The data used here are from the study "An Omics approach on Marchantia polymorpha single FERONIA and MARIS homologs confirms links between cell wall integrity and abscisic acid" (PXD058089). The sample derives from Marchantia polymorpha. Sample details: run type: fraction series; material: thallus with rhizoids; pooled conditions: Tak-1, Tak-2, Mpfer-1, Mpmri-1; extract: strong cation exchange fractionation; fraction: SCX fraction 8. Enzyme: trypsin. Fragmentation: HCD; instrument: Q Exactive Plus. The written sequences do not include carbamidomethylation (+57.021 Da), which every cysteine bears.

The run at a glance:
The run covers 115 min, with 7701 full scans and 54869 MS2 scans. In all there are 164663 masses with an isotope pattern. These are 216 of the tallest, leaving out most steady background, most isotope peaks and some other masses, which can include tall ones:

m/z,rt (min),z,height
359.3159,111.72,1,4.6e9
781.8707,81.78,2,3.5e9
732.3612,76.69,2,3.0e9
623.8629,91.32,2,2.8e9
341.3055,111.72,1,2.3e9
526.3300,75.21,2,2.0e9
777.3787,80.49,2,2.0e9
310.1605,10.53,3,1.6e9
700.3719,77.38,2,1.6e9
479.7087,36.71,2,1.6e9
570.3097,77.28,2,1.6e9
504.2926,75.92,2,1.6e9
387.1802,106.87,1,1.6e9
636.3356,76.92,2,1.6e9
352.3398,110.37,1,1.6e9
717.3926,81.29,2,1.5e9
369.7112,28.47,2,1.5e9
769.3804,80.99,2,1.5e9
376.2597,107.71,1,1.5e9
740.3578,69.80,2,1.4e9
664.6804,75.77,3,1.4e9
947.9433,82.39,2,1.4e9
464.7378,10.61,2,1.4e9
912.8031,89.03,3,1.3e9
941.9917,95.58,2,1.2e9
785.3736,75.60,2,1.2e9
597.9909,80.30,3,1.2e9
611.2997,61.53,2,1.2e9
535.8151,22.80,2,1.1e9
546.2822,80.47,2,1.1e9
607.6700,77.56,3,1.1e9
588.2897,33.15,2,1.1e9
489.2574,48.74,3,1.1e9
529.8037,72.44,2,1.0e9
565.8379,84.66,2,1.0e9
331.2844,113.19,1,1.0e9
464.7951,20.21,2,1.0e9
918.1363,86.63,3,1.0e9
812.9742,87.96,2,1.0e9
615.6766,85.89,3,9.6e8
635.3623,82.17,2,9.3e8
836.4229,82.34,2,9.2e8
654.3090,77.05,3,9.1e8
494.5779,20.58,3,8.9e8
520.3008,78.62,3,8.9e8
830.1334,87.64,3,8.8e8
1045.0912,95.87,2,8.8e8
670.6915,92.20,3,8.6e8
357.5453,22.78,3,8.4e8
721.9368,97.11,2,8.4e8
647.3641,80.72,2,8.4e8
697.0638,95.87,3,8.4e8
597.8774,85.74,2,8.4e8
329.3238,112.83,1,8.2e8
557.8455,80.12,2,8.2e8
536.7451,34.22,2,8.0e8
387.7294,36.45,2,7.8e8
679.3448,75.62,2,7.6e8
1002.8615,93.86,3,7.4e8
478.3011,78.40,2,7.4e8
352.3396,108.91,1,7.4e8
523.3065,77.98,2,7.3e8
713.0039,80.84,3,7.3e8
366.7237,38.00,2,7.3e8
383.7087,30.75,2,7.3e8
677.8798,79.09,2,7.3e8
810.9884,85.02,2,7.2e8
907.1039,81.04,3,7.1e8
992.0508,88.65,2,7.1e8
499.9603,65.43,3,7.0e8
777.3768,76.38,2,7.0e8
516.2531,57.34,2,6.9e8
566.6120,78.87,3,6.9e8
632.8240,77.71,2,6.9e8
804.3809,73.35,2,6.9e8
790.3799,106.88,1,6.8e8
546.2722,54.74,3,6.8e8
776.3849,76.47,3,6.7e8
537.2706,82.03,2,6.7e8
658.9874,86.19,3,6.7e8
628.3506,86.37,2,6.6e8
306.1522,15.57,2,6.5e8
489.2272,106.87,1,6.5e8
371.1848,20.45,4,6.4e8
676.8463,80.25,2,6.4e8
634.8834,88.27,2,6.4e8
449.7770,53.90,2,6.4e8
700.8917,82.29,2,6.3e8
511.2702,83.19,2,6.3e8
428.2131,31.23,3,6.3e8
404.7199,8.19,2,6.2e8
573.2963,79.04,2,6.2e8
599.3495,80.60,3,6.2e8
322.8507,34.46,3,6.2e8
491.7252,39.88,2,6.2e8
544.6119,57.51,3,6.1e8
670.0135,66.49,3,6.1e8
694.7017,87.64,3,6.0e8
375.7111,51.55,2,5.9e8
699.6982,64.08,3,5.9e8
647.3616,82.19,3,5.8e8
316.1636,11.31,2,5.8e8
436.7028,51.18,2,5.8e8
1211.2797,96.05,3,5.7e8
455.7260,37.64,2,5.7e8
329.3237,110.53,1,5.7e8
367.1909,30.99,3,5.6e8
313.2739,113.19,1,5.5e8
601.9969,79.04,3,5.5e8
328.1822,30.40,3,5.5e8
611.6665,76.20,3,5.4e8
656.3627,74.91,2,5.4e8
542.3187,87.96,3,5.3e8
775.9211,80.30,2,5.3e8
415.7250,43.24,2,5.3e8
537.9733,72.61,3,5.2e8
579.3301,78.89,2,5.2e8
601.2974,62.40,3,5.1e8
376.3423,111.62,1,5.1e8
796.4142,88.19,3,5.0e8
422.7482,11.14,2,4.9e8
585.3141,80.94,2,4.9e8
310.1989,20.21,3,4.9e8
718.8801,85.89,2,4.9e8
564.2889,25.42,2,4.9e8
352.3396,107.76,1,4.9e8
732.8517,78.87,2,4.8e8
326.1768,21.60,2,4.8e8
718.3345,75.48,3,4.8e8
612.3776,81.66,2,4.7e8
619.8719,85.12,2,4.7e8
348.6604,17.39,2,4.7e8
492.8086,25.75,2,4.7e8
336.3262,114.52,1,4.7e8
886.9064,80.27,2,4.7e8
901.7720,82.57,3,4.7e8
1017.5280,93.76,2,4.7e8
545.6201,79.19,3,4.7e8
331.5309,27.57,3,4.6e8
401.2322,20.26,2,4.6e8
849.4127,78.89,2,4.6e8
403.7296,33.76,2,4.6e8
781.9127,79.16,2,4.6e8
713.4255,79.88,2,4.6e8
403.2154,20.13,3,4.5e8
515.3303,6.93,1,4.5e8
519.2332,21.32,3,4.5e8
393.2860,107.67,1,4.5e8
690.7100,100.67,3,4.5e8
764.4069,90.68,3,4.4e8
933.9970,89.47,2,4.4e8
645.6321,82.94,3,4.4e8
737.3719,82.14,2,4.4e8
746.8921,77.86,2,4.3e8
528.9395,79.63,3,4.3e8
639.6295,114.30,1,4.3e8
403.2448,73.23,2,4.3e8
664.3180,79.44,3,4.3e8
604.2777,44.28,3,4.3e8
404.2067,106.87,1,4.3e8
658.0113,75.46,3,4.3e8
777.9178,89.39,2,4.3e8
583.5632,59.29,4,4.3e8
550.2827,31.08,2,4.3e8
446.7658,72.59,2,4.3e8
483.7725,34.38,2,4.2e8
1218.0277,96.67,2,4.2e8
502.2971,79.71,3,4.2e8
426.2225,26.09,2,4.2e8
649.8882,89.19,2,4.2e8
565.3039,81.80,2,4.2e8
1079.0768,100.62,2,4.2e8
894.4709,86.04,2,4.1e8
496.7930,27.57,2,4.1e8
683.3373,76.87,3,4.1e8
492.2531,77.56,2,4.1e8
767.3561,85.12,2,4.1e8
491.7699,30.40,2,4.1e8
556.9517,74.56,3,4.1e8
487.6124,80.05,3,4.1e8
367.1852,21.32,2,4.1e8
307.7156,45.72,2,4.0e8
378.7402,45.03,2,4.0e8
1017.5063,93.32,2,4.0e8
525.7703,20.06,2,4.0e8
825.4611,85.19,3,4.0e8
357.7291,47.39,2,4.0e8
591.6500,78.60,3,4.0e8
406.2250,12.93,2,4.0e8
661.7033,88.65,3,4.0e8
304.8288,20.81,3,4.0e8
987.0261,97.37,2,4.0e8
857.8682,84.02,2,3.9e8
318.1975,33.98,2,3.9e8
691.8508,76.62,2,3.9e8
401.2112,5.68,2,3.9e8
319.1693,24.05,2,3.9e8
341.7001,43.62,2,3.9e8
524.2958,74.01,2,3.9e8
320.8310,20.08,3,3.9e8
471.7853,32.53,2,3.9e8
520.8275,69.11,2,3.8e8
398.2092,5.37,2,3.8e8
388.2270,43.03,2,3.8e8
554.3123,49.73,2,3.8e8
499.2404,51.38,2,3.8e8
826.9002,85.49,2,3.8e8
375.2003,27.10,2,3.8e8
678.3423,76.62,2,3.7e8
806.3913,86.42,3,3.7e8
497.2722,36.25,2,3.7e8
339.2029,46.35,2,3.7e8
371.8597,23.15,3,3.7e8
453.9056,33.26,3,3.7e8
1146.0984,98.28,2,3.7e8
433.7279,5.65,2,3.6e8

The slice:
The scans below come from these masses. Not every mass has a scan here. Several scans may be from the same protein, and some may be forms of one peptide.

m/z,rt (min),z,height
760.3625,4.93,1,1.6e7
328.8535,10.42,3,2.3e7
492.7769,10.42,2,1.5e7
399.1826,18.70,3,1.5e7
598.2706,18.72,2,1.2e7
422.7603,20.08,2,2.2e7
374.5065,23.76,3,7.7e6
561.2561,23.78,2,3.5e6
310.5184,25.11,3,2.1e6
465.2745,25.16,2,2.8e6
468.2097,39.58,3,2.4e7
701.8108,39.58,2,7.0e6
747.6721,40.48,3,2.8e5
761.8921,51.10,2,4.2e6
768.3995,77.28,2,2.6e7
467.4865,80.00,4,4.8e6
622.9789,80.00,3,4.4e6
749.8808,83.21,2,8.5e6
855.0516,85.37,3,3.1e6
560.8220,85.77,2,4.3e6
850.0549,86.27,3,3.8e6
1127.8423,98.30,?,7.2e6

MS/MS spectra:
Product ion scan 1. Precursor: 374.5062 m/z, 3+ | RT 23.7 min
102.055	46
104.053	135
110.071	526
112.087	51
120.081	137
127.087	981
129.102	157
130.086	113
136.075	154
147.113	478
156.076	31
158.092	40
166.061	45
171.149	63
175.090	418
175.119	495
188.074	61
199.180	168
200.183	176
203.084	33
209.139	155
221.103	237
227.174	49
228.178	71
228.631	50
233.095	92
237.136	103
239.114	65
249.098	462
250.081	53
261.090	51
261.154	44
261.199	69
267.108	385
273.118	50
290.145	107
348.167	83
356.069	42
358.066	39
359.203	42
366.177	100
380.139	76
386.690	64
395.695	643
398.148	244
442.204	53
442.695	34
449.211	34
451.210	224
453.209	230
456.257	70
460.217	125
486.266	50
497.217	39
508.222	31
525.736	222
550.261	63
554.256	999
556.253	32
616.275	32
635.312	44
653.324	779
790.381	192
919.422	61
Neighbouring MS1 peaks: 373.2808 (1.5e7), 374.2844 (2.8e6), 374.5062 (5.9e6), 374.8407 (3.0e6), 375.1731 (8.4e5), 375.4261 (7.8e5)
Best hit: AMEHVTYDR (firm, 99%)
Identified fragments:
102.055	46	immonium E
104.053	135	immonium M
110.071	526	immonium H
112.087	51	immonium R-NH3
120.081	137	?
127.087	981	?
129.102	157	?
130.086	113	?
136.075	154	immonium Y
147.113	478	?
156.076	31	?
158.092	40	y1-NH3
166.061	45	?
171.149	63	?
175.090	418	a2
175.119	495	y1
188.074	61	?
199.180	168	?
200.183	176	?
203.084	33	b2
209.139	155	internal HV-CO
221.103	237	?
227.174	49	?
228.178	71	?
228.631	50	?
233.095	92	internal ME-CO
237.136	103	internal HV
239.114	65	internal EH-CO
249.098	462	internal EH-H2O
250.081	53	?
261.090	51	internal ME
261.154	44	?
261.199	69	?
267.108	385	internal EH
273.118	50	y2-NH3
290.145	107	y2
348.167	83	internal EHV-H2O
356.069	42	?
358.066	39	?
359.203	42	?
366.177	100	internal EHV
380.139	76	internal MEH-H2O
386.690	64	y6-H2O^2
395.695	643	y6^2
398.148	244	internal MEH
442.204	53	?
442.695	34	?
449.211	34	?
451.210	224	y7-H2O^2
453.209	230	y3
456.257	70	?
460.217	125	y7^2
486.266	50	?
497.217	39	internal MEHV
508.222	31	?
525.736	222	y8^2
550.261	63	?
554.256	999	y4
556.253	32	?
616.275	32	?
635.312	44	y5-H2O
653.324	779	y5
790.381	192	y6
919.422	61	y7

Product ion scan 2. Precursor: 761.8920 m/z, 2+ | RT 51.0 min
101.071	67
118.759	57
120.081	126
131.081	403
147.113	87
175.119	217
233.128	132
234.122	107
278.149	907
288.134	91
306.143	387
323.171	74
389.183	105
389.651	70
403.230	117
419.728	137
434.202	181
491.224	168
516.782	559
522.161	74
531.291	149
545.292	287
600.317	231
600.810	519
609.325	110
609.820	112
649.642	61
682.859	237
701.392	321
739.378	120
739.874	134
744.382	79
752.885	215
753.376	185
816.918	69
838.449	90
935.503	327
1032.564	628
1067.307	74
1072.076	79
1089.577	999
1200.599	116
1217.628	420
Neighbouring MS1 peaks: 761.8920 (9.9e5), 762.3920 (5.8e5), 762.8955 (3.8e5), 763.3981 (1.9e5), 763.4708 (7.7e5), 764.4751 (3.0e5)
Best hit: unassigned

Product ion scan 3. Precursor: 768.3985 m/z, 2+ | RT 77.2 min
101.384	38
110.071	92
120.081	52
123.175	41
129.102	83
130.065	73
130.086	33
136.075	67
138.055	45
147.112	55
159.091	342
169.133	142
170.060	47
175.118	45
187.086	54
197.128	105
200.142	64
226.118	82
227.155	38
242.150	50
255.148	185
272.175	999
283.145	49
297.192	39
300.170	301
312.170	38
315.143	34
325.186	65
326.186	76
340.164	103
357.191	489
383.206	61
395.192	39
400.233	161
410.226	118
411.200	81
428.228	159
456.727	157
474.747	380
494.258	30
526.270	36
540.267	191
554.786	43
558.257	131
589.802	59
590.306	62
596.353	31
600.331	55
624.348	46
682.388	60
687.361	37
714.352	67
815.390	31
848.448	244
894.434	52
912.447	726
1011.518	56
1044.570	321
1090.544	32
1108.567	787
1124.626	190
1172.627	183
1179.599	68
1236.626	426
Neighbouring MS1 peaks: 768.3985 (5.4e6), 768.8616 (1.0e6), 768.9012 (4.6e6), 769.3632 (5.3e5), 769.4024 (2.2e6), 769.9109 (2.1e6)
Best hit: WIGAPVPTGVYM(+15.99)TK (firm, 99%)
Identified fragments:
101.384	38	?
110.071	92	?
120.081	52	?
123.175	41	?
129.102	83	y1-H2O
130.065	73	?
130.086	33	y1-NH3
136.075	67	immonium Y
138.055	45	?
147.112	55	y1
159.091	342	immonium W
169.133	142	internal PV-CO
170.060	47	?
175.118	45	?
187.086	54	?
197.128	105	internal PV
200.142	64	?
226.118	82	internal GAP
227.155	38	?
242.150	50	internal IGA
255.148	185	?
272.175	999	a2
283.145	49	?
297.192	39	?
300.170	301	b2
312.170	38	?
315.143	34	?
325.186	65	internal GAPV
326.186	76	?
340.164	103	?
357.191	489	b3
383.206	61	?
395.192	39	y3
400.233	161	a4
410.226	118	?
411.200	81	?
428.228	159	b4
456.727	157	y8^2
474.747	380	?
494.258	30	y4-CH4SO
526.270	36	?
540.267	191	?
554.786	43	y10^2
558.257	131	y4
589.802	59	?
590.306	62	y11^2
596.353	31	a6
600.331	55	?
624.348	46	b6
682.388	60	?
687.361	37	?
714.352	67	y6
815.390	31	y7
848.448	244	y8-CH4SO
894.434	52	y8-H2O
912.447	726	y8
1011.518	56	y9
1044.570	321	y10-CH4SO
1090.544	32	?
1108.567	787	y10
1124.626	190	?
1172.627	183	y12-CH4SO
1179.599	68	y11
1236.626	426	y12

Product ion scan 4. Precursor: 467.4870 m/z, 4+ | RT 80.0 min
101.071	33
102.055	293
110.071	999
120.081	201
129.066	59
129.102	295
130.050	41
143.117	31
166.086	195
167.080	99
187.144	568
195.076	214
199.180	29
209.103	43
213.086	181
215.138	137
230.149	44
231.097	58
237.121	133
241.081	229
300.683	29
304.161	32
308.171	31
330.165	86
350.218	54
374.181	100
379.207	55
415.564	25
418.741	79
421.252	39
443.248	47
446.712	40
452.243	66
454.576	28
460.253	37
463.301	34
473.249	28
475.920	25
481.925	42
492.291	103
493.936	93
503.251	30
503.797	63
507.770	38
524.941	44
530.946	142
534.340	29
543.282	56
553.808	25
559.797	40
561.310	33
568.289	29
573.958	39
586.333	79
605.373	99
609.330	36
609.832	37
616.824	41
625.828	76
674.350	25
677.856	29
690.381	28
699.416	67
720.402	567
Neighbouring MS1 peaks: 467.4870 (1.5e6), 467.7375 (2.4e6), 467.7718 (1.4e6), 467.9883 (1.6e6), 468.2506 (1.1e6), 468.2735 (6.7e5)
Best hit: EEETKEDGLHLLVHAF (firm, 99%)
Identified fragments:
101.071	33	?
102.055	293	a1
110.071	999	immonium H
120.081	201	immonium F
129.066	59	?
129.102	295	?
130.050	41	?
143.117	31	?
166.086	195	y1
167.080	99	?
187.144	568	?
195.076	214	?
199.180	29	?
209.103	43	internal HA
213.086	181	?
215.138	137	?
230.149	44	internal TK
231.097	58	a2
237.121	133	y2
241.081	229	b2-H2O
300.683	29	?
304.161	32	?
308.171	31	internal GLH
330.165	86	?
350.218	54	internal LVH
374.181	100	y3
379.207	55	?
415.564	25	?
418.741	79	y7^2
421.252	39	internal GLHL
443.248	47	?
446.712	40	?
452.243	66	?
454.576	28	?
460.253	37	y12^3
463.301	34	internal HLLV
473.249	28	y4
475.920	25	?
481.925	42	?
492.291	103	?
493.936	93	y13^3
503.251	30	?
503.797	63	y9^2
507.770	38	?
524.941	44	?
530.946	142	?
534.340	29	?
543.282	56	?
553.808	25	?
559.797	40	?
561.310	33	y10^2
568.289	29	?
573.958	39	?
586.333	79	y5
605.373	99	?
609.330	36	?
609.832	37	?
616.824	41	y11-H2O^2
625.828	76	y11^2
674.350	25	?
677.856	29	?
690.381	28	?
699.416	67	y6
720.402	567	?

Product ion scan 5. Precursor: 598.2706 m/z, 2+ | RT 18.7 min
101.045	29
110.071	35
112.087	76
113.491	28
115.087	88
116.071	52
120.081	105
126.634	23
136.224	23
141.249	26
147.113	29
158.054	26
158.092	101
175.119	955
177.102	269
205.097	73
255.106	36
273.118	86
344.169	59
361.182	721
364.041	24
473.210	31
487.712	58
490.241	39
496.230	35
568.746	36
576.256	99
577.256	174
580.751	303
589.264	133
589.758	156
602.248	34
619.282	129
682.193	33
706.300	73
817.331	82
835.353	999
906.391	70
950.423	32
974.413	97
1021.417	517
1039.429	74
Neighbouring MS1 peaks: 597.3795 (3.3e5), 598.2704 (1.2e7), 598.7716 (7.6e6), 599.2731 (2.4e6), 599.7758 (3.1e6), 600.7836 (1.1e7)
Best hit: GFREETDADR (firm, 99%)
Identified fragments:
101.045	29	?
110.071	35	?
112.087	76	immonium R-NH3
113.491	28	?
115.087	88	?
116.071	52	?
120.081	105	immonium F
126.634	23	?
136.224	23	?
141.249	26	?
147.113	29	?
158.054	26	?
158.092	101	y1-NH3
175.119	955	y1
177.102	269	a2
205.097	73	b2
255.106	36	?
273.118	86	y2-NH3
344.169	59	b3-NH3
361.182	721	y3
364.041	24	?
473.210	31	b4-NH3
487.712	58	y8-NH3^2
490.241	39	b4
496.230	35	y8^2
568.746	36	?
576.256	99	?
577.256	174	y5
580.751	303	?
589.264	133	precursor-H2O^2
589.758	156	precursor-NH3^2
602.248	34	b5-NH3
619.282	129	b5
682.193	33	?
706.300	73	y6
817.331	82	y7-H2O
835.353	999	b7
906.391	70	b8
950.423	32	?
974.413	97	y8-NH3
1021.417	517	b9
1039.429	74	?

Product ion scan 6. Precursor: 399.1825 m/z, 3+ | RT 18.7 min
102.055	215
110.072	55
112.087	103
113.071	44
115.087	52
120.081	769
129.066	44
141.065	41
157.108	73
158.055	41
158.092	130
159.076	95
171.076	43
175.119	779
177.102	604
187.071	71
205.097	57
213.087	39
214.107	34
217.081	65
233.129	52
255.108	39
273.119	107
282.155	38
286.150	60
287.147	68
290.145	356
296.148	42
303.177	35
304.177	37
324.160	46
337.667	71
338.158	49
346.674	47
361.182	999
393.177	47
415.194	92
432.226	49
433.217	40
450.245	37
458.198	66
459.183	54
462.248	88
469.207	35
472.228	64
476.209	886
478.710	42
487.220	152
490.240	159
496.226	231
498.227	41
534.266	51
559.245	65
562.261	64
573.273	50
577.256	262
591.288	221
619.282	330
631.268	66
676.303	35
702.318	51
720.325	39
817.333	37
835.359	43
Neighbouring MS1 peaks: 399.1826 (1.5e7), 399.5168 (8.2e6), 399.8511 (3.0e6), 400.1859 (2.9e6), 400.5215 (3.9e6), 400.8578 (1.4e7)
The same neutral mass as scan 5, in a different charge state and at about the same time. Shared peaks include that scan's b2, b4, b5, b7, y1, y3, y5 and y8^2.
Best hit: GFREETDADR (firm, 99%)
Identified fragments:
102.055	215	immonium E
110.072	55	?
112.087	103	immonium R-NH3
113.071	44	?
115.087	52	?
120.081	769	immonium F
129.066	44	?
141.065	41	?
157.108	73	y1-H2O
158.055	41	?
158.092	130	y1-NH3
159.076	95	internal DA-CO
171.076	43	?
175.119	779	y1
177.102	604	a2
187.071	71	internal DA
205.097	57	b2
213.087	39	?
214.107	34	?
217.081	65	internal TD
233.129	52	?
255.108	39	?
273.119	107	y2-NH3
282.155	38	?
286.150	60	internal RE
287.147	68	?
290.145	356	y2
296.148	42	?
303.177	35	?
304.177	37	internal FR
324.160	46	?
337.667	71	?
338.158	49	?
346.674	47	?
361.182	999	y3
393.177	47	precursor-H2O^3
415.194	92	internal REE
432.226	49	?
433.217	40	internal FRE
450.245	37	?
458.198	66	y4-H2O
459.183	54	y4-NH3
462.248	88	a4
469.207	35	?
472.228	64	b4-H2O
476.209	886	y4
478.710	42	?
487.220	152	y8-H2O^2
490.240	159	b4
496.226	231	y8^2
498.227	41	?
534.266	51	?
559.245	65	y5-H2O
562.261	64	internal FREE
573.273	50	?
577.256	262	y5
591.288	221	a5
619.282	330	b5
631.268	66	?
676.303	35	?
702.318	51	b6-H2O
720.325	39	b6
817.333	37	?
835.359	43	b7

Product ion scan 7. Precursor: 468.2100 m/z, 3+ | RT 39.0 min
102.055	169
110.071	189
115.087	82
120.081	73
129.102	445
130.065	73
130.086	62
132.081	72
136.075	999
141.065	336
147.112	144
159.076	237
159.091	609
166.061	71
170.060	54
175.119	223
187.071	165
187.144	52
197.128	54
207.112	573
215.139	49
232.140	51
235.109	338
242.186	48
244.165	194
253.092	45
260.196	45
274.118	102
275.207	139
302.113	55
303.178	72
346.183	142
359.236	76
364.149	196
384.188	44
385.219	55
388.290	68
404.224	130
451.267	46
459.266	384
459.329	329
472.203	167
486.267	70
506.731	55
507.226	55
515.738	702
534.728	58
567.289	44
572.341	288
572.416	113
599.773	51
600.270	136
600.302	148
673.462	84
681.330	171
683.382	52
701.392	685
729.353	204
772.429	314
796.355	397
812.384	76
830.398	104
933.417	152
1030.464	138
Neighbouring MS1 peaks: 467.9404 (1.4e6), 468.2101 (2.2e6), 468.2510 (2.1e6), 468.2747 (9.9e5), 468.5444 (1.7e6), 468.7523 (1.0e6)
Best hit: ADWPHDNYTQR (firm, 99%)
Identified fragments:
102.055	169	?
110.071	189	immonium H
115.087	82	?
120.081	73	?
129.102	445	?
130.065	73	?
130.086	62	?
132.081	72	?
136.075	999	immonium Y
141.065	336	?
147.112	144	?
159.076	237	a2
159.091	609	immonium W
166.061	71	?
170.060	54	?
175.119	223	y1
187.071	165	b2
187.144	52	?
197.128	54	?
207.112	573	?
215.139	49	?
232.140	51	?
235.109	338	?
242.186	48	?
244.165	194	?
253.092	45	?
260.196	45	?
274.118	102	?
275.207	139	?
302.113	55	?
303.178	72	y2
346.183	142	?
359.236	76	?
364.149	196	?
384.188	44	?
385.219	55	?
388.290	68	?
404.224	130	y3
451.267	46	?
459.266	384	?
459.329	329	?
472.203	167	?
486.267	70	?
506.731	55	y8-H2O^2
507.226	55	y8-NH3^2
515.738	702	y8^2
534.728	58	?
567.289	44	y4
572.341	288	?
572.416	113	?
599.773	51	y9-H2O^2
600.270	136	y9-NH3^2
600.302	148	?
673.462	84	?
681.330	171	y5
683.382	52	?
701.392	685	?
729.353	204	?
772.429	314	?
796.355	397	y6
812.384	76	?
830.398	104	?
933.417	152	y7
1030.464	138	y8

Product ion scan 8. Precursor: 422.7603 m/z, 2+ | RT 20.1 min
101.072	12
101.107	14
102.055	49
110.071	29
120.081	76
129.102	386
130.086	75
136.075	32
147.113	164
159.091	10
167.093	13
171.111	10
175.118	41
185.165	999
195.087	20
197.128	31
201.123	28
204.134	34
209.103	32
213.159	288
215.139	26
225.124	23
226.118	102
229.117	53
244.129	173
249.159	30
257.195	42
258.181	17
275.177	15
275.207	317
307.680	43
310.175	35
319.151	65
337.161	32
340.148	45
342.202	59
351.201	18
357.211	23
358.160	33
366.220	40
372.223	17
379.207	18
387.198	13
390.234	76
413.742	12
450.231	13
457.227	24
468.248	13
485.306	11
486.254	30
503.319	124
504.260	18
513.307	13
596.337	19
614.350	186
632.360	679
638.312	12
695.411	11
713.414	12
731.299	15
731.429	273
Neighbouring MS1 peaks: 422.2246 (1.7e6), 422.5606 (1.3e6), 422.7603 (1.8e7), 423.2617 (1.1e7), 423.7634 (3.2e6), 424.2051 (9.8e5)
Best hit: LVELDKK (firm, 99%)
Identified fragments:
101.072	12	?
101.107	14	immonium K
102.055	49	immonium E
110.071	29	?
120.081	76	?
129.102	386	y1-H2O
130.086	75	y1-NH3
136.075	32	?
147.113	164	y1
159.091	10	?
167.093	13	?
171.111	10	?
175.118	41	?
185.165	999	a2
195.087	20	?
197.128	31	?
201.123	28	internal VE-CO
204.134	34	?
209.103	32	?
213.159	288	b2
215.139	26	?
225.124	23	?
226.118	102	?
229.117	53	internal VE
244.129	173	internal DK
249.159	30	?
257.195	42	y2-H2O
258.181	17	y2-NH3
275.177	15	?
275.207	317	y2
307.680	43	y5-H2O^2
310.175	35	?
319.151	65	?
337.161	32	?
340.148	45	internal ELD-H2O
342.202	59	b3
351.201	18	?
357.211	23	y6-H2O^2
358.160	33	internal ELD
366.220	40	y6^2
372.223	17	y3-H2O
379.207	18	?
387.198	13	?
390.234	76	y3
413.742	12	?
450.231	13	?
457.227	24	internal VELD
468.248	13	?
485.306	11	y4-H2O
486.254	30	internal ELDK
503.319	124	y4
504.260	18	?
513.307	13	?
596.337	19	?
614.350	186	y5-H2O
632.360	679	y5
638.312	12	?
695.411	11	?
713.414	12	y6-H2O
731.299	15	?
731.429	273	y6

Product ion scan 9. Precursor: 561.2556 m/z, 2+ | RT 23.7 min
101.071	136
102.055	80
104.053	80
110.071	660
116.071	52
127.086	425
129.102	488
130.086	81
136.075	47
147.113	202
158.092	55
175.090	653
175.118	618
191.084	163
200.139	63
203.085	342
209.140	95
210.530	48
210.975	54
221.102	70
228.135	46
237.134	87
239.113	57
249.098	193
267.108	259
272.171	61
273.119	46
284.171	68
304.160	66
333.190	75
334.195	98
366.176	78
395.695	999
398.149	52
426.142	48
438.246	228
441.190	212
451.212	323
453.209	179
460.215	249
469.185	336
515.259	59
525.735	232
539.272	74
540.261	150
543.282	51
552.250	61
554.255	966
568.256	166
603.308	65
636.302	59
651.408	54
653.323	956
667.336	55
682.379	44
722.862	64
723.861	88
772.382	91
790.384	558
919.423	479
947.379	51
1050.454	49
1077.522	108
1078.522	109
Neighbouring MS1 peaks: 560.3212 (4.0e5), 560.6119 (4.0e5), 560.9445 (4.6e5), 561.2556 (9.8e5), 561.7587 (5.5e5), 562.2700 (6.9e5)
Same neutral mass as scan 1, in a different charge state and at about the same time. The peaks in common include scan 1's y3, y4, y5, y6, y6^2, y7, y7^2 and y8^2.
Best hit: AMEHVTYDR (firm, 99%)
Identified fragments:
101.071	136	?
102.055	80	immonium E
104.053	80	immonium M
110.071	660	immonium H
116.071	52	?
127.086	425	?
129.102	488	?
130.086	81	?
136.075	47	immonium Y
147.113	202	?
158.092	55	y1-NH3
175.090	653	a2
175.118	618	y1
191.084	163	?
200.139	63	?
203.085	342	b2
209.140	95	internal HV-CO
210.530	48	?
210.975	54	?
221.102	70	?
228.135	46	?
237.134	87	internal HV
239.113	57	internal EH-CO
249.098	193	internal EH-H2O
267.108	259	internal EH
272.171	61	?
273.119	46	y2-NH3
284.171	68	?
304.160	66	?
333.190	75	?
334.195	98	?
366.176	78	internal EHV
395.695	999	y6^2
398.149	52	internal MEH
426.142	48	?
438.246	228	?
441.190	212	a4
451.212	323	y7-H2O^2
453.209	179	y3
460.215	249	y7^2
469.185	336	b4
515.259	59	?
525.735	232	y8^2
539.272	74	?
540.261	150	a5
543.282	51	?
552.250	61	precursor-H2O^2
554.255	966	y4
568.256	166	b5
603.308	65	?
636.302	59	y5-NH3
651.408	54	?
653.323	956	y5
667.336	55	?
682.379	44	?
722.862	64	?
723.861	88	?
772.382	91	?
790.384	558	y6
919.423	479	y7
947.379	51	?
1050.454	49	?
1077.522	108	?
1078.522	109	?

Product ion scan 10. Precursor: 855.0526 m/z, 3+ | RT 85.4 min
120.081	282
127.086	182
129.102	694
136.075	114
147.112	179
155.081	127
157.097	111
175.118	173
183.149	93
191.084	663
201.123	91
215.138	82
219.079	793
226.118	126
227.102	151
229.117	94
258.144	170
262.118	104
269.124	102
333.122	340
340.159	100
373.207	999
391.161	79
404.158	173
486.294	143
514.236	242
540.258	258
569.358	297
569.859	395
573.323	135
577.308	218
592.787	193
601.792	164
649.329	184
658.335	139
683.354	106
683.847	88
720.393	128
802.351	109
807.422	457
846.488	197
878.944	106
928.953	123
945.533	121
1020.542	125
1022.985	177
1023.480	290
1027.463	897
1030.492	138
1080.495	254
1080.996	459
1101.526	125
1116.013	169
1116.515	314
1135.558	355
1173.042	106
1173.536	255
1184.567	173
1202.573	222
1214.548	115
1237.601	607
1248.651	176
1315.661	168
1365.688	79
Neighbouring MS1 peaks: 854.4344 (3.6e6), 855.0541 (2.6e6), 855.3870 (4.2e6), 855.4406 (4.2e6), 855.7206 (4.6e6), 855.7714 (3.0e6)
Best hit: M(+15.99)ANAN(+0.98)GMFQTDKPIPQFDFSMR (good, 95%)
Identified fragments:
120.081	282	immonium F
127.086	182	?
129.102	694	?
136.075	114	?
147.112	179	?
155.081	127	b2-CH4SO
157.097	111	?
175.118	173	y1
183.149	93	?
191.084	663	a2
201.123	91	?
215.138	82	?
219.079	793	b2
226.118	126	?
227.102	151	?
229.117	94	?
258.144	170	?
262.118	104	y4-NH3^2
269.124	102	b3-CH4SO
333.122	340	b3
340.159	100	b4-CH4SO
373.207	999	?
391.161	79	internal QFD
404.158	173	b4
486.294	143	?
514.236	242	y8^2
540.258	258	y4
569.358	297	?
569.859	395	?
573.323	135	?
577.308	218	?
592.787	193	?
601.792	164	?
649.329	184	?
658.335	139	?
683.354	106	y11^2
683.847	88	?
720.393	128	?
802.351	109	y6
807.422	457	?
846.488	197	?
878.944	106	?
928.953	123	y15^2
945.533	121	?
1020.542	125	?
1022.985	177	y17^2
1023.480	290	y17^2 isotope
1027.463	897	y8
1030.492	138	?
1080.495	254	y18^2
1080.996	459	y18^2 isotope
1101.526	125	?
1116.013	169	y19^2
1116.515	314	y19^2 isotope
1135.558	355	?
1173.042	106	y20^2
1173.536	255	y20^2 isotope
1184.567	173	?
1202.573	222	?
1214.548	115	?
1237.601	607	y10
1248.651	176	?
1315.661	168	?
1365.688	79	y11

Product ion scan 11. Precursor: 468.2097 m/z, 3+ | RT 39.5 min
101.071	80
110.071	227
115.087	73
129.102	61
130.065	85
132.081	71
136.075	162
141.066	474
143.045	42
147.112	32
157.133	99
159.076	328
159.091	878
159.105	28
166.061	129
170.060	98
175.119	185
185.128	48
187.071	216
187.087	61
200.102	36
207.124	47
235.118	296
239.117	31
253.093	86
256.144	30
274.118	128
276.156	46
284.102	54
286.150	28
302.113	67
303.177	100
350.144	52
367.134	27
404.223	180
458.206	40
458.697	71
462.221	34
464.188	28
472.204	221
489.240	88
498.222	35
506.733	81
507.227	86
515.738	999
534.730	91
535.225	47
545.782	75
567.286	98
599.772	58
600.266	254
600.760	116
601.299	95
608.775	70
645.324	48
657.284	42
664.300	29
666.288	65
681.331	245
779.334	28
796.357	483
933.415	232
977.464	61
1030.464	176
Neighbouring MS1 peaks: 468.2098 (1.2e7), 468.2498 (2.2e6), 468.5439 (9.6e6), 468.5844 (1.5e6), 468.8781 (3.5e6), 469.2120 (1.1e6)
The same precursor as scan 7. Recurring here: that scan's y2, y3, y4, y5, y6, y7, y8 and y8^2.
Best hit: ADWPHDNYTQR (firm, 99%)
Identified fragments:
101.071	80	immonium Q
110.071	227	immonium H
115.087	73	?
129.102	61	?
130.065	85	?
132.081	71	?
136.075	162	immonium Y
141.066	474	?
143.045	42	?
147.112	32	?
157.133	99	?
159.076	328	a2
159.091	878	immonium W
159.105	28	?
166.061	129	?
170.060	98	?
175.119	185	y1
185.128	48	?
187.071	216	b2
187.087	61	?
200.102	36	?
207.124	47	internal PH-CO
235.118	296	internal PH
239.117	31	?
253.093	86	internal HD
256.144	30	?
274.118	128	internal DW-CO
276.156	46	?
284.102	54	?
286.150	28	y2-NH3
302.113	67	internal DW
303.177	100	y2
350.144	52	internal PHD
367.134	27	internal HDN
404.223	180	y3
458.206	40	y7-H2O^2
458.697	71	y7-NH3^2
462.221	34	?
464.188	28	internal PHDN
472.204	221	?
489.240	88	?
498.222	35	?
506.733	81	y8-H2O^2
507.227	86	y8-NH3^2
515.738	999	y8^2
534.730	91	?
535.225	47	?
545.782	75	?
567.286	98	y4
599.772	58	y9-H2O^2
600.266	254	y9-NH3^2
600.760	116	?
601.299	95	?
608.775	70	y9^2
645.324	48	?
657.284	42	y10-H2O^2
664.300	29	y5-NH3
666.288	65	y10^2
681.331	245	y5
779.334	28	y6-NH3
796.357	483	y6
933.415	232	y7
977.464	61	?
1030.464	176	y8

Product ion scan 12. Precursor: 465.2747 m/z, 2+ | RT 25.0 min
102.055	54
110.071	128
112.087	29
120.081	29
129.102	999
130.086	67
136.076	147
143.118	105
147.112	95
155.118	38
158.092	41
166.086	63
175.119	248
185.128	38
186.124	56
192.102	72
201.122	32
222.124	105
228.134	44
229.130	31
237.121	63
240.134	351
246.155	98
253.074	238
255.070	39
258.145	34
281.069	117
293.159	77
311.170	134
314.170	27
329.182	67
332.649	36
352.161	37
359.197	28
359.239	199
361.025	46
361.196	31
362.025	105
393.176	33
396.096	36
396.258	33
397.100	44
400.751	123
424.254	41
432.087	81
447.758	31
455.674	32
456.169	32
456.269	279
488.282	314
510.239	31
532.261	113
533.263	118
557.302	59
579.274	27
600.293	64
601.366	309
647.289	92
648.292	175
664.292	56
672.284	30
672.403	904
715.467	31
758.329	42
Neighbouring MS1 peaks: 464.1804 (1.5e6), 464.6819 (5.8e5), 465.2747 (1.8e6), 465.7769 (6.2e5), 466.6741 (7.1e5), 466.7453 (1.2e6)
Best hit: EKALEIAR (firm, 99%)
Identified fragments:
102.055	54	a1
110.071	128	?
112.087	29	immonium R-NH3
120.081	29	?
129.102	999	?
130.086	67	?
136.076	147	?
143.118	105	?
147.112	95	?
155.118	38	?
158.092	41	y1-NH3
166.086	63	?
175.119	248	y1
185.128	38	internal AL
186.124	56	?
192.102	72	?
201.122	32	?
222.124	105	?
228.134	44	?
229.130	31	y2-NH3
237.121	63	?
240.134	351	b2-H2O
246.155	98	y2
253.074	238	?
255.070	39	?
258.145	34	b2
281.069	117	?
293.159	77	?
311.170	134	b3-H2O
314.170	27	internal ALE
329.182	67	b3
332.649	36	?
352.161	37	?
359.197	28	?
359.239	199	y3
361.025	46	?
361.196	31	?
362.025	105	?
393.176	33	?
396.096	36	?
396.258	33	?
397.100	44	?
400.751	123	y7^2
424.254	41	b4-H2O
432.087	81	?
447.758	31	?
455.674	32	?
456.169	32	?
456.269	279	precursor-H2O^2
488.282	314	y4
510.239	31	?
532.261	113	?
533.263	118	?
557.302	59	?
579.274	27	?
600.293	64	?
601.366	309	y5
647.289	92	?
648.292	175	?
664.292	56	?
672.284	30	?
672.403	904	y6
715.467	31	?
758.329	42	?

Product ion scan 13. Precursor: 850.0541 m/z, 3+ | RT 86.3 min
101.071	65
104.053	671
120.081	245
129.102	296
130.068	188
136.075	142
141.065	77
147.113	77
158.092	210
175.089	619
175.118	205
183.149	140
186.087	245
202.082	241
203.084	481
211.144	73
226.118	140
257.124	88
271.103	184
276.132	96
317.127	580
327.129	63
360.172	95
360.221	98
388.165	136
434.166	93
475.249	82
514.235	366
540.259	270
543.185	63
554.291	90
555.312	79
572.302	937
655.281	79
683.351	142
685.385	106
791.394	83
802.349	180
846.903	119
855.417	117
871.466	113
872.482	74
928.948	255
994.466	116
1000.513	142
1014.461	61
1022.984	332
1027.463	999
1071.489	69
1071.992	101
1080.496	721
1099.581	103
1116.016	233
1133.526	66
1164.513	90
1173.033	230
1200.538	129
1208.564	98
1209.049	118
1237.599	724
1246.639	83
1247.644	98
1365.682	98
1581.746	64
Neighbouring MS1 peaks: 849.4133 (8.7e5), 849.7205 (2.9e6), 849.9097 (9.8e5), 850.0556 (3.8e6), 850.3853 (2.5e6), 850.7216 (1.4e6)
Best hit: MANAN(+0.98)GMFQTDKPIPQFDFSMR selected as M+1 (good, 90%)
Identified fragments:
101.071	65	immonium Q
104.053	671	immonium M
120.081	245	immonium F
129.102	296	?
130.068	188	?
136.075	142	?
141.065	77	?
147.113	77	?
158.092	210	y1-NH3
175.089	619	a2
175.118	205	y1
183.149	140	internal PI-CO
186.087	245	internal AN
202.082	241	?
203.084	481	b2
211.144	73	internal PI
226.118	140	internal PQ
257.124	88	internal ANA
271.103	184	?
276.132	96	internal FQ
317.127	580	b3
327.129	63	?
360.172	95	?
360.221	98	?
388.165	136	b4
434.166	93	?
475.249	82	?
514.235	366	y8^2
540.259	270	y4
543.185	63	b6-NH3
554.291	90	?
555.312	79	?
572.302	937	?
655.281	79	y5
683.351	142	y11^2
685.385	106	?
791.394	83	y13^2
802.349	180	y6
846.903	119	y14-NH3^2
855.417	117	y14^2
871.466	113	?
872.482	74	?
928.948	255	y15^2
994.466	116	y16^2
1000.513	142	?
1014.461	61	y17-NH3^2
1022.984	332	y17^2
1027.463	999	y8
1071.489	69	y18-H2O^2
1071.992	101	y18-NH3^2
1080.496	721	y18^2
1099.581	103	?
1116.016	233	y19^2
1133.526	66	?
1164.513	90	y20-NH3^2
1173.033	230	y20^2
1200.538	129	?
1208.564	98	y21^2
1209.049	118	?
1237.599	724	y10
1246.639	83	?
1247.644	98	?
1365.682	98	y11
1581.746	64	y13

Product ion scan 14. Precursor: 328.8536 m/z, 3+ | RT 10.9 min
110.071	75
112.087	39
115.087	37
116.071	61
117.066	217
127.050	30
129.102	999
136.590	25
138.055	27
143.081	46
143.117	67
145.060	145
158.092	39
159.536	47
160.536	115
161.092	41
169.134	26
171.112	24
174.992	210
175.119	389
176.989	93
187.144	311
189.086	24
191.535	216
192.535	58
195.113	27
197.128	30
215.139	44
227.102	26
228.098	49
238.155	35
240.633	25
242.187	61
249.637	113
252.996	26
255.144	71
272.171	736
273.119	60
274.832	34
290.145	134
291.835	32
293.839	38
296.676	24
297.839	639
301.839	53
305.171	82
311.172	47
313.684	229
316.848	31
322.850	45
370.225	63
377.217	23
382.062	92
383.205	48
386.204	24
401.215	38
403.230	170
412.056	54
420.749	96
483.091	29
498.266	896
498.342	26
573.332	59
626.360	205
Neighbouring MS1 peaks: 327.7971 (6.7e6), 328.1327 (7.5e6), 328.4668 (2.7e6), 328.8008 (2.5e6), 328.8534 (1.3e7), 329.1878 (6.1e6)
Best hit: GSTIKPEPR (firm, 99%)
Identified fragments:
110.071	75	?
112.087	39	immonium R-NH3
115.087	37	?
116.071	61	?
117.066	217	a2
127.050	30	b2-H2O
129.102	999	?
136.590	25	y2^2
138.055	27	?
143.081	46	?
143.117	67	?
145.060	145	b2
158.092	39	y1-NH3
159.536	47	?
160.536	115	?
161.092	41	internal ST-CO
169.134	26	?
171.112	24	?
174.992	210	?
175.119	389	y1
176.989	93	?
187.144	311	internal TI-CO
189.086	24	internal ST
191.535	216	?
192.535	58	?
195.113	27	?
197.128	30	internal TI-H2O
215.139	44	internal TI
227.102	26	internal PE
228.098	49	b3-H2O
238.155	35	?
240.633	25	y4-H2O^2
242.187	61	internal IK
249.637	113	y4^2
252.996	26	?
255.144	71	y2-NH3
272.171	736	y2
273.119	60	?
274.832	34	?
290.145	134	?
291.835	32	?
293.839	38	?
296.676	24	?
297.839	639	?
301.839	53	?
305.171	82	y5-NH3^2
311.172	47	?
313.684	229	y5^2
316.848	31	?
322.850	45	precursor-H2O^3
370.225	63	y6^2
377.217	23	?
382.062	92	?
383.205	48	y3-H2O
386.204	24	?
401.215	38	y3
403.230	170	?
412.056	54	?
420.749	96	y7^2
483.091	29	?
498.266	896	y4
498.342	26	?
573.332	59	?
626.360	205	y5

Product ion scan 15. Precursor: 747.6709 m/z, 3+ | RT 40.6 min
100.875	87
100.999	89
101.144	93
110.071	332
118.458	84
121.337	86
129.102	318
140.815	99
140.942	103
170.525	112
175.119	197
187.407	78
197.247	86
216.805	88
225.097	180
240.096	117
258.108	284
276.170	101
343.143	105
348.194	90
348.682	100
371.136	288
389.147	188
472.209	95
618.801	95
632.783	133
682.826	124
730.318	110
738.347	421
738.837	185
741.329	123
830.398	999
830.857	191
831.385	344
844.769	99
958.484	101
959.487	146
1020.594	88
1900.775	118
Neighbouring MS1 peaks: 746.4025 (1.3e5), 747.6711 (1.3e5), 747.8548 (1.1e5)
Best hit: none found

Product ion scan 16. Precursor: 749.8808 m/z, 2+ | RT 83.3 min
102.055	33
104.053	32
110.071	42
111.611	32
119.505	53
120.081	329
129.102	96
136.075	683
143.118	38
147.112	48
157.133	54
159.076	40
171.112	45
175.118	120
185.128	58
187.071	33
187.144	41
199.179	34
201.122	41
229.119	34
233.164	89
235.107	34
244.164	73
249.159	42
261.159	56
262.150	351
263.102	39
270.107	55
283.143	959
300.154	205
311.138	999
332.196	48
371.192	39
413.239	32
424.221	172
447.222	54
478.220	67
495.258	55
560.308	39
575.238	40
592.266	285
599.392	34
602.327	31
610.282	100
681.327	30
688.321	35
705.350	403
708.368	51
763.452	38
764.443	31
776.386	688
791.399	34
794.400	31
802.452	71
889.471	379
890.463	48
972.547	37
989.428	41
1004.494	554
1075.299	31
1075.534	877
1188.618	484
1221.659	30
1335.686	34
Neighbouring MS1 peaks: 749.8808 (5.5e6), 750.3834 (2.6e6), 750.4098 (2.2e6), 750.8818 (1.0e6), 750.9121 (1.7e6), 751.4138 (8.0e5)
Best hit: YFIADLAINTDSR (firm, 99%)
Identified fragments:
102.055	33	?
104.053	32	?
110.071	42	?
111.611	32	?
119.505	53	?
120.081	329	immonium F
129.102	96	?
136.075	683	immonium Y
143.118	38	?
147.112	48	?
157.133	54	internal IA-CO
159.076	40	internal AD-CO
171.112	45	?
175.118	120	y1
185.128	58	internal IA
187.071	33	internal AD
187.144	41	?
199.179	34	?
201.122	41	internal DL-CO
229.119	34	internal DL
233.164	89	internal FI-CO
235.107	34	?
244.164	73	?
249.159	42	?
261.159	56	internal FI
262.150	351	y2
263.102	39	?
270.107	55	?
283.143	959	a2
300.154	205	internal IAD
311.138	999	b2
332.196	48	internal FIA
371.192	39	internal ADLA
413.239	32	internal IADL
424.221	172	b3
447.222	54	internal FIAD
478.220	67	y4
495.258	55	b4
560.308	39	?
575.238	40	y5-NH3
592.266	285	y5
599.392	34	?
602.327	31	?
610.282	100	b5
681.327	30	?
688.321	35	y6-NH3
705.350	403	y6
708.368	51	?
763.452	38	?
764.443	31	?
776.386	688	y7
791.399	34	?
794.400	31	b7
802.452	71	?
889.471	379	y8
890.463	48	?
972.547	37	?
989.428	41	?
1004.494	554	y9
1075.299	31	?
1075.534	877	y10
1188.618	484	y11
1221.659	30	?
1335.686	34	y12

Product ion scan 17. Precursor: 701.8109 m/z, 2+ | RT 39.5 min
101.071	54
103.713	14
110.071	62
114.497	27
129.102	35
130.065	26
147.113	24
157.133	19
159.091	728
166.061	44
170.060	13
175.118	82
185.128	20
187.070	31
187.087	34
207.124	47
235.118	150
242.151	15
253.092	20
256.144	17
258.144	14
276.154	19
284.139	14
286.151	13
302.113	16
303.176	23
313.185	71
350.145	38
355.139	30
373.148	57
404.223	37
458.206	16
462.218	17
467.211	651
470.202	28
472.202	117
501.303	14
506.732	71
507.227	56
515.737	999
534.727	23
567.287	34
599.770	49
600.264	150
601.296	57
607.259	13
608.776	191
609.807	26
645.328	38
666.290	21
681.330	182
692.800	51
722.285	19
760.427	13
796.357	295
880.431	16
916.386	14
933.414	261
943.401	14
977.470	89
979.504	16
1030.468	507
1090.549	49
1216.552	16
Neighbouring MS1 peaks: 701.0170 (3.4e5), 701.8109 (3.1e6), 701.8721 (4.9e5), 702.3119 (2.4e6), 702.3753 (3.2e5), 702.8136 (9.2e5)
The same neutral mass as scan 11, in a different charge state and at about the same time. Shared peaks include scan 11's y4, y5, y6, y7, y8, y8^2, y9^2 and y10^2.
Best hit: ADWPHDNYTQR (firm, 99%)
Identified fragments:
101.071	54	immonium Q
103.713	14	?
110.071	62	immonium H
114.497	27	?
129.102	35	?
130.065	26	?
147.113	24	?
157.133	19	?
159.091	728	immonium W
166.061	44	?
170.060	13	?
175.118	82	y1
185.128	20	?
187.070	31	b2
187.087	34	?
207.124	47	internal PH-CO
235.118	150	internal PH
242.151	15	?
253.092	20	internal HD
256.144	17	internal WP-CO
258.144	14	?
276.154	19	?
284.139	14	internal WP
286.151	13	y2-NH3
302.113	16	internal DW
303.176	23	y2
313.185	71	?
350.145	38	internal PHD
355.139	30	b3-H2O
373.148	57	b3
404.223	37	y3
458.206	16	y7-H2O^2
462.218	17	?
467.211	651	y7^2
470.202	28	b4
472.202	117	?
501.303	14	?
506.732	71	y8-H2O^2
507.227	56	y8-NH3^2
515.737	999	y8^2
534.727	23	?
567.287	34	y4
599.770	49	y9-H2O^2
600.264	150	y9-NH3^2
601.296	57	?
607.259	13	b5
608.776	191	y9^2
609.807	26	?
645.328	38	?
666.290	21	y10^2
681.330	182	y5
692.800	51	precursor-H2O^2
722.285	19	b6
760.427	13	?
796.357	295	y6
880.431	16	?
916.386	14	y7-NH3
933.414	261	y7
943.401	14	?
977.470	89	?
979.504	16	?
1030.468	507	y8
1090.549	49	?
1216.552	16	y9

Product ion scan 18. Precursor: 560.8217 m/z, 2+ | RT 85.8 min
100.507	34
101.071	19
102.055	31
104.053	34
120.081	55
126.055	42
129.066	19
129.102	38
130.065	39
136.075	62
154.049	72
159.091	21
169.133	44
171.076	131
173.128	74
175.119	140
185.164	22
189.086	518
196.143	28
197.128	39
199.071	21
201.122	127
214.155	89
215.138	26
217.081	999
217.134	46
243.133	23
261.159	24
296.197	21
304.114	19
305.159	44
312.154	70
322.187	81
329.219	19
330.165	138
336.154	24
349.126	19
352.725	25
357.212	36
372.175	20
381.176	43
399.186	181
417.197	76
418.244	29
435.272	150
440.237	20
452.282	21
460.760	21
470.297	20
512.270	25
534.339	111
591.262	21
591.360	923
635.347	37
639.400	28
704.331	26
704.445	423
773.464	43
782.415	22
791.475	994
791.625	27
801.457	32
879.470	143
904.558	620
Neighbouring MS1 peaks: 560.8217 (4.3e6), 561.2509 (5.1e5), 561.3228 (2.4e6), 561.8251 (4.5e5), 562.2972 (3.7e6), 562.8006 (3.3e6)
Best hit: SELSLGVIFR (firm, 99%)
Identified fragments:
100.507	34	?
101.071	19	?
102.055	31	immonium E
104.053	34	?
120.081	55	immonium F
126.055	42	?
129.066	19	?
129.102	38	?
130.065	39	?
136.075	62	?
154.049	72	?
159.091	21	?
169.133	44	?
171.076	131	?
173.128	74	internal LS-CO
175.119	140	y1
185.164	22	?
189.086	518	a2
196.143	28	?
197.128	39	?
199.071	21	b2-H2O
201.122	127	internal LS
214.155	89	?
215.138	26	internal EL-CO
217.081	999	b2
217.134	46	?
243.133	23	internal EL
261.159	24	internal IF
296.197	21	?
304.114	19	?
305.159	44	y2-NH3
312.154	70	b3-H2O
322.187	81	y2
329.219	19	?
330.165	138	b3
336.154	24	?
349.126	19	?
352.725	25	y6^2
357.212	36	internal SLGV
372.175	20	?
381.176	43	?
399.186	181	b4-H2O
417.197	76	b4
418.244	29	y3-NH3
435.272	150	y3
440.237	20	?
452.282	21	?
460.760	21	?
470.297	20	?
512.270	25	b5-H2O
534.339	111	y4
591.262	21	?
591.360	923	y5
635.347	37	?
639.400	28	?
704.331	26	?
704.445	423	y6
773.464	43	y7-H2O
782.415	22	?
791.475	994	y7
791.625	27	?
801.457	32	?
879.470	143	?
904.558	620	y8

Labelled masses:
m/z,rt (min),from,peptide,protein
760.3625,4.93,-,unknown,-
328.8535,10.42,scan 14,GSTIKPEPR,Glutamate decarboxylase (A0AAF6BLQ4)
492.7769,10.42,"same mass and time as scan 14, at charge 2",GSTIKPEPR,Glutamate decarboxylase (A0AAF6BLQ4)
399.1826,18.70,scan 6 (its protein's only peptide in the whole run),GFREETDADR,RNA-binding protein 8A (A0A176WGX7) (rests on one peptide)
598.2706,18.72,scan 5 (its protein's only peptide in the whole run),GFREETDADR,RNA-binding protein 8A (A0A176WGX7) (rests on one peptide)
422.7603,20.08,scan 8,LVELDKK,Glutamate decarboxylase (A0AAF6BLQ4)
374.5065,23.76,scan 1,AMEHVTYDR,Glutamate decarboxylase (A0AAF6BLQ4)
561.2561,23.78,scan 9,AMEHVTYDR,Glutamate decarboxylase (A0AAF6BLQ4)
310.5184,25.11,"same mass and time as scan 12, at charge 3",EKALEIAR,Glutamate decarboxylase (A0AAF6BLQ4)
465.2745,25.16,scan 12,EKALEIAR,Glutamate decarboxylase (A0AAF6BLQ4)
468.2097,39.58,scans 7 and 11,ADWPHDNYTQR,Glutamate decarboxylase (A0AAF6BLQ4)
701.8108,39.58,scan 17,ADWPHDNYTQR,Glutamate decarboxylase (A0AAF6BLQ4)
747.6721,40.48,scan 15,unknown,-
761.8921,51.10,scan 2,unknown,-
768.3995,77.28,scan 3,WIGAPVPTGVYM(+15.99)TK,Glutamate decarboxylase (A0AAF6BLQ4)
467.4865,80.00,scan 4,EEETKEDGLHLLVHAF,Glutamate decarboxylase (A0AAF6BLQ4)
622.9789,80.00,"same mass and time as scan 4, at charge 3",EEETKEDGLHLLVHAF,Glutamate decarboxylase (A0AAF6BLQ4)
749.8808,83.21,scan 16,YFIADLAINTDSR,Glutamate decarboxylase (A0AAF6BLQ4)
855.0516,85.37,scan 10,M(+15.99)ANAN(+0.98)GMFQTDKPIPQFDFSMR,Glutamate decarboxylase (A0AAF6BLQ4)
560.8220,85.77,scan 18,SELSLGVIFR,Glutamate decarboxylase (A0AAF6BLQ4)
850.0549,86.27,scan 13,MANAN(+0.98)GMFQTDKPIPQFDFSMR selected as M+1,Glutamate decarboxylase (A0AAF6BLQ4)
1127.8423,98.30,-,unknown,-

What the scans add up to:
- Scans 1, 3, 4, 7, 8, 9, 10, 11, 12, 13, 14, 16, 17 and 18: 10 peptides of Glutamate decarboxylase (Mp_5g24130, A0AAF6BLQ4). These scans cover residues 107-114, 179-189, 244-265, 426-447, 468-481, 544-550, 571-580 and 595-619 of its 651 residues.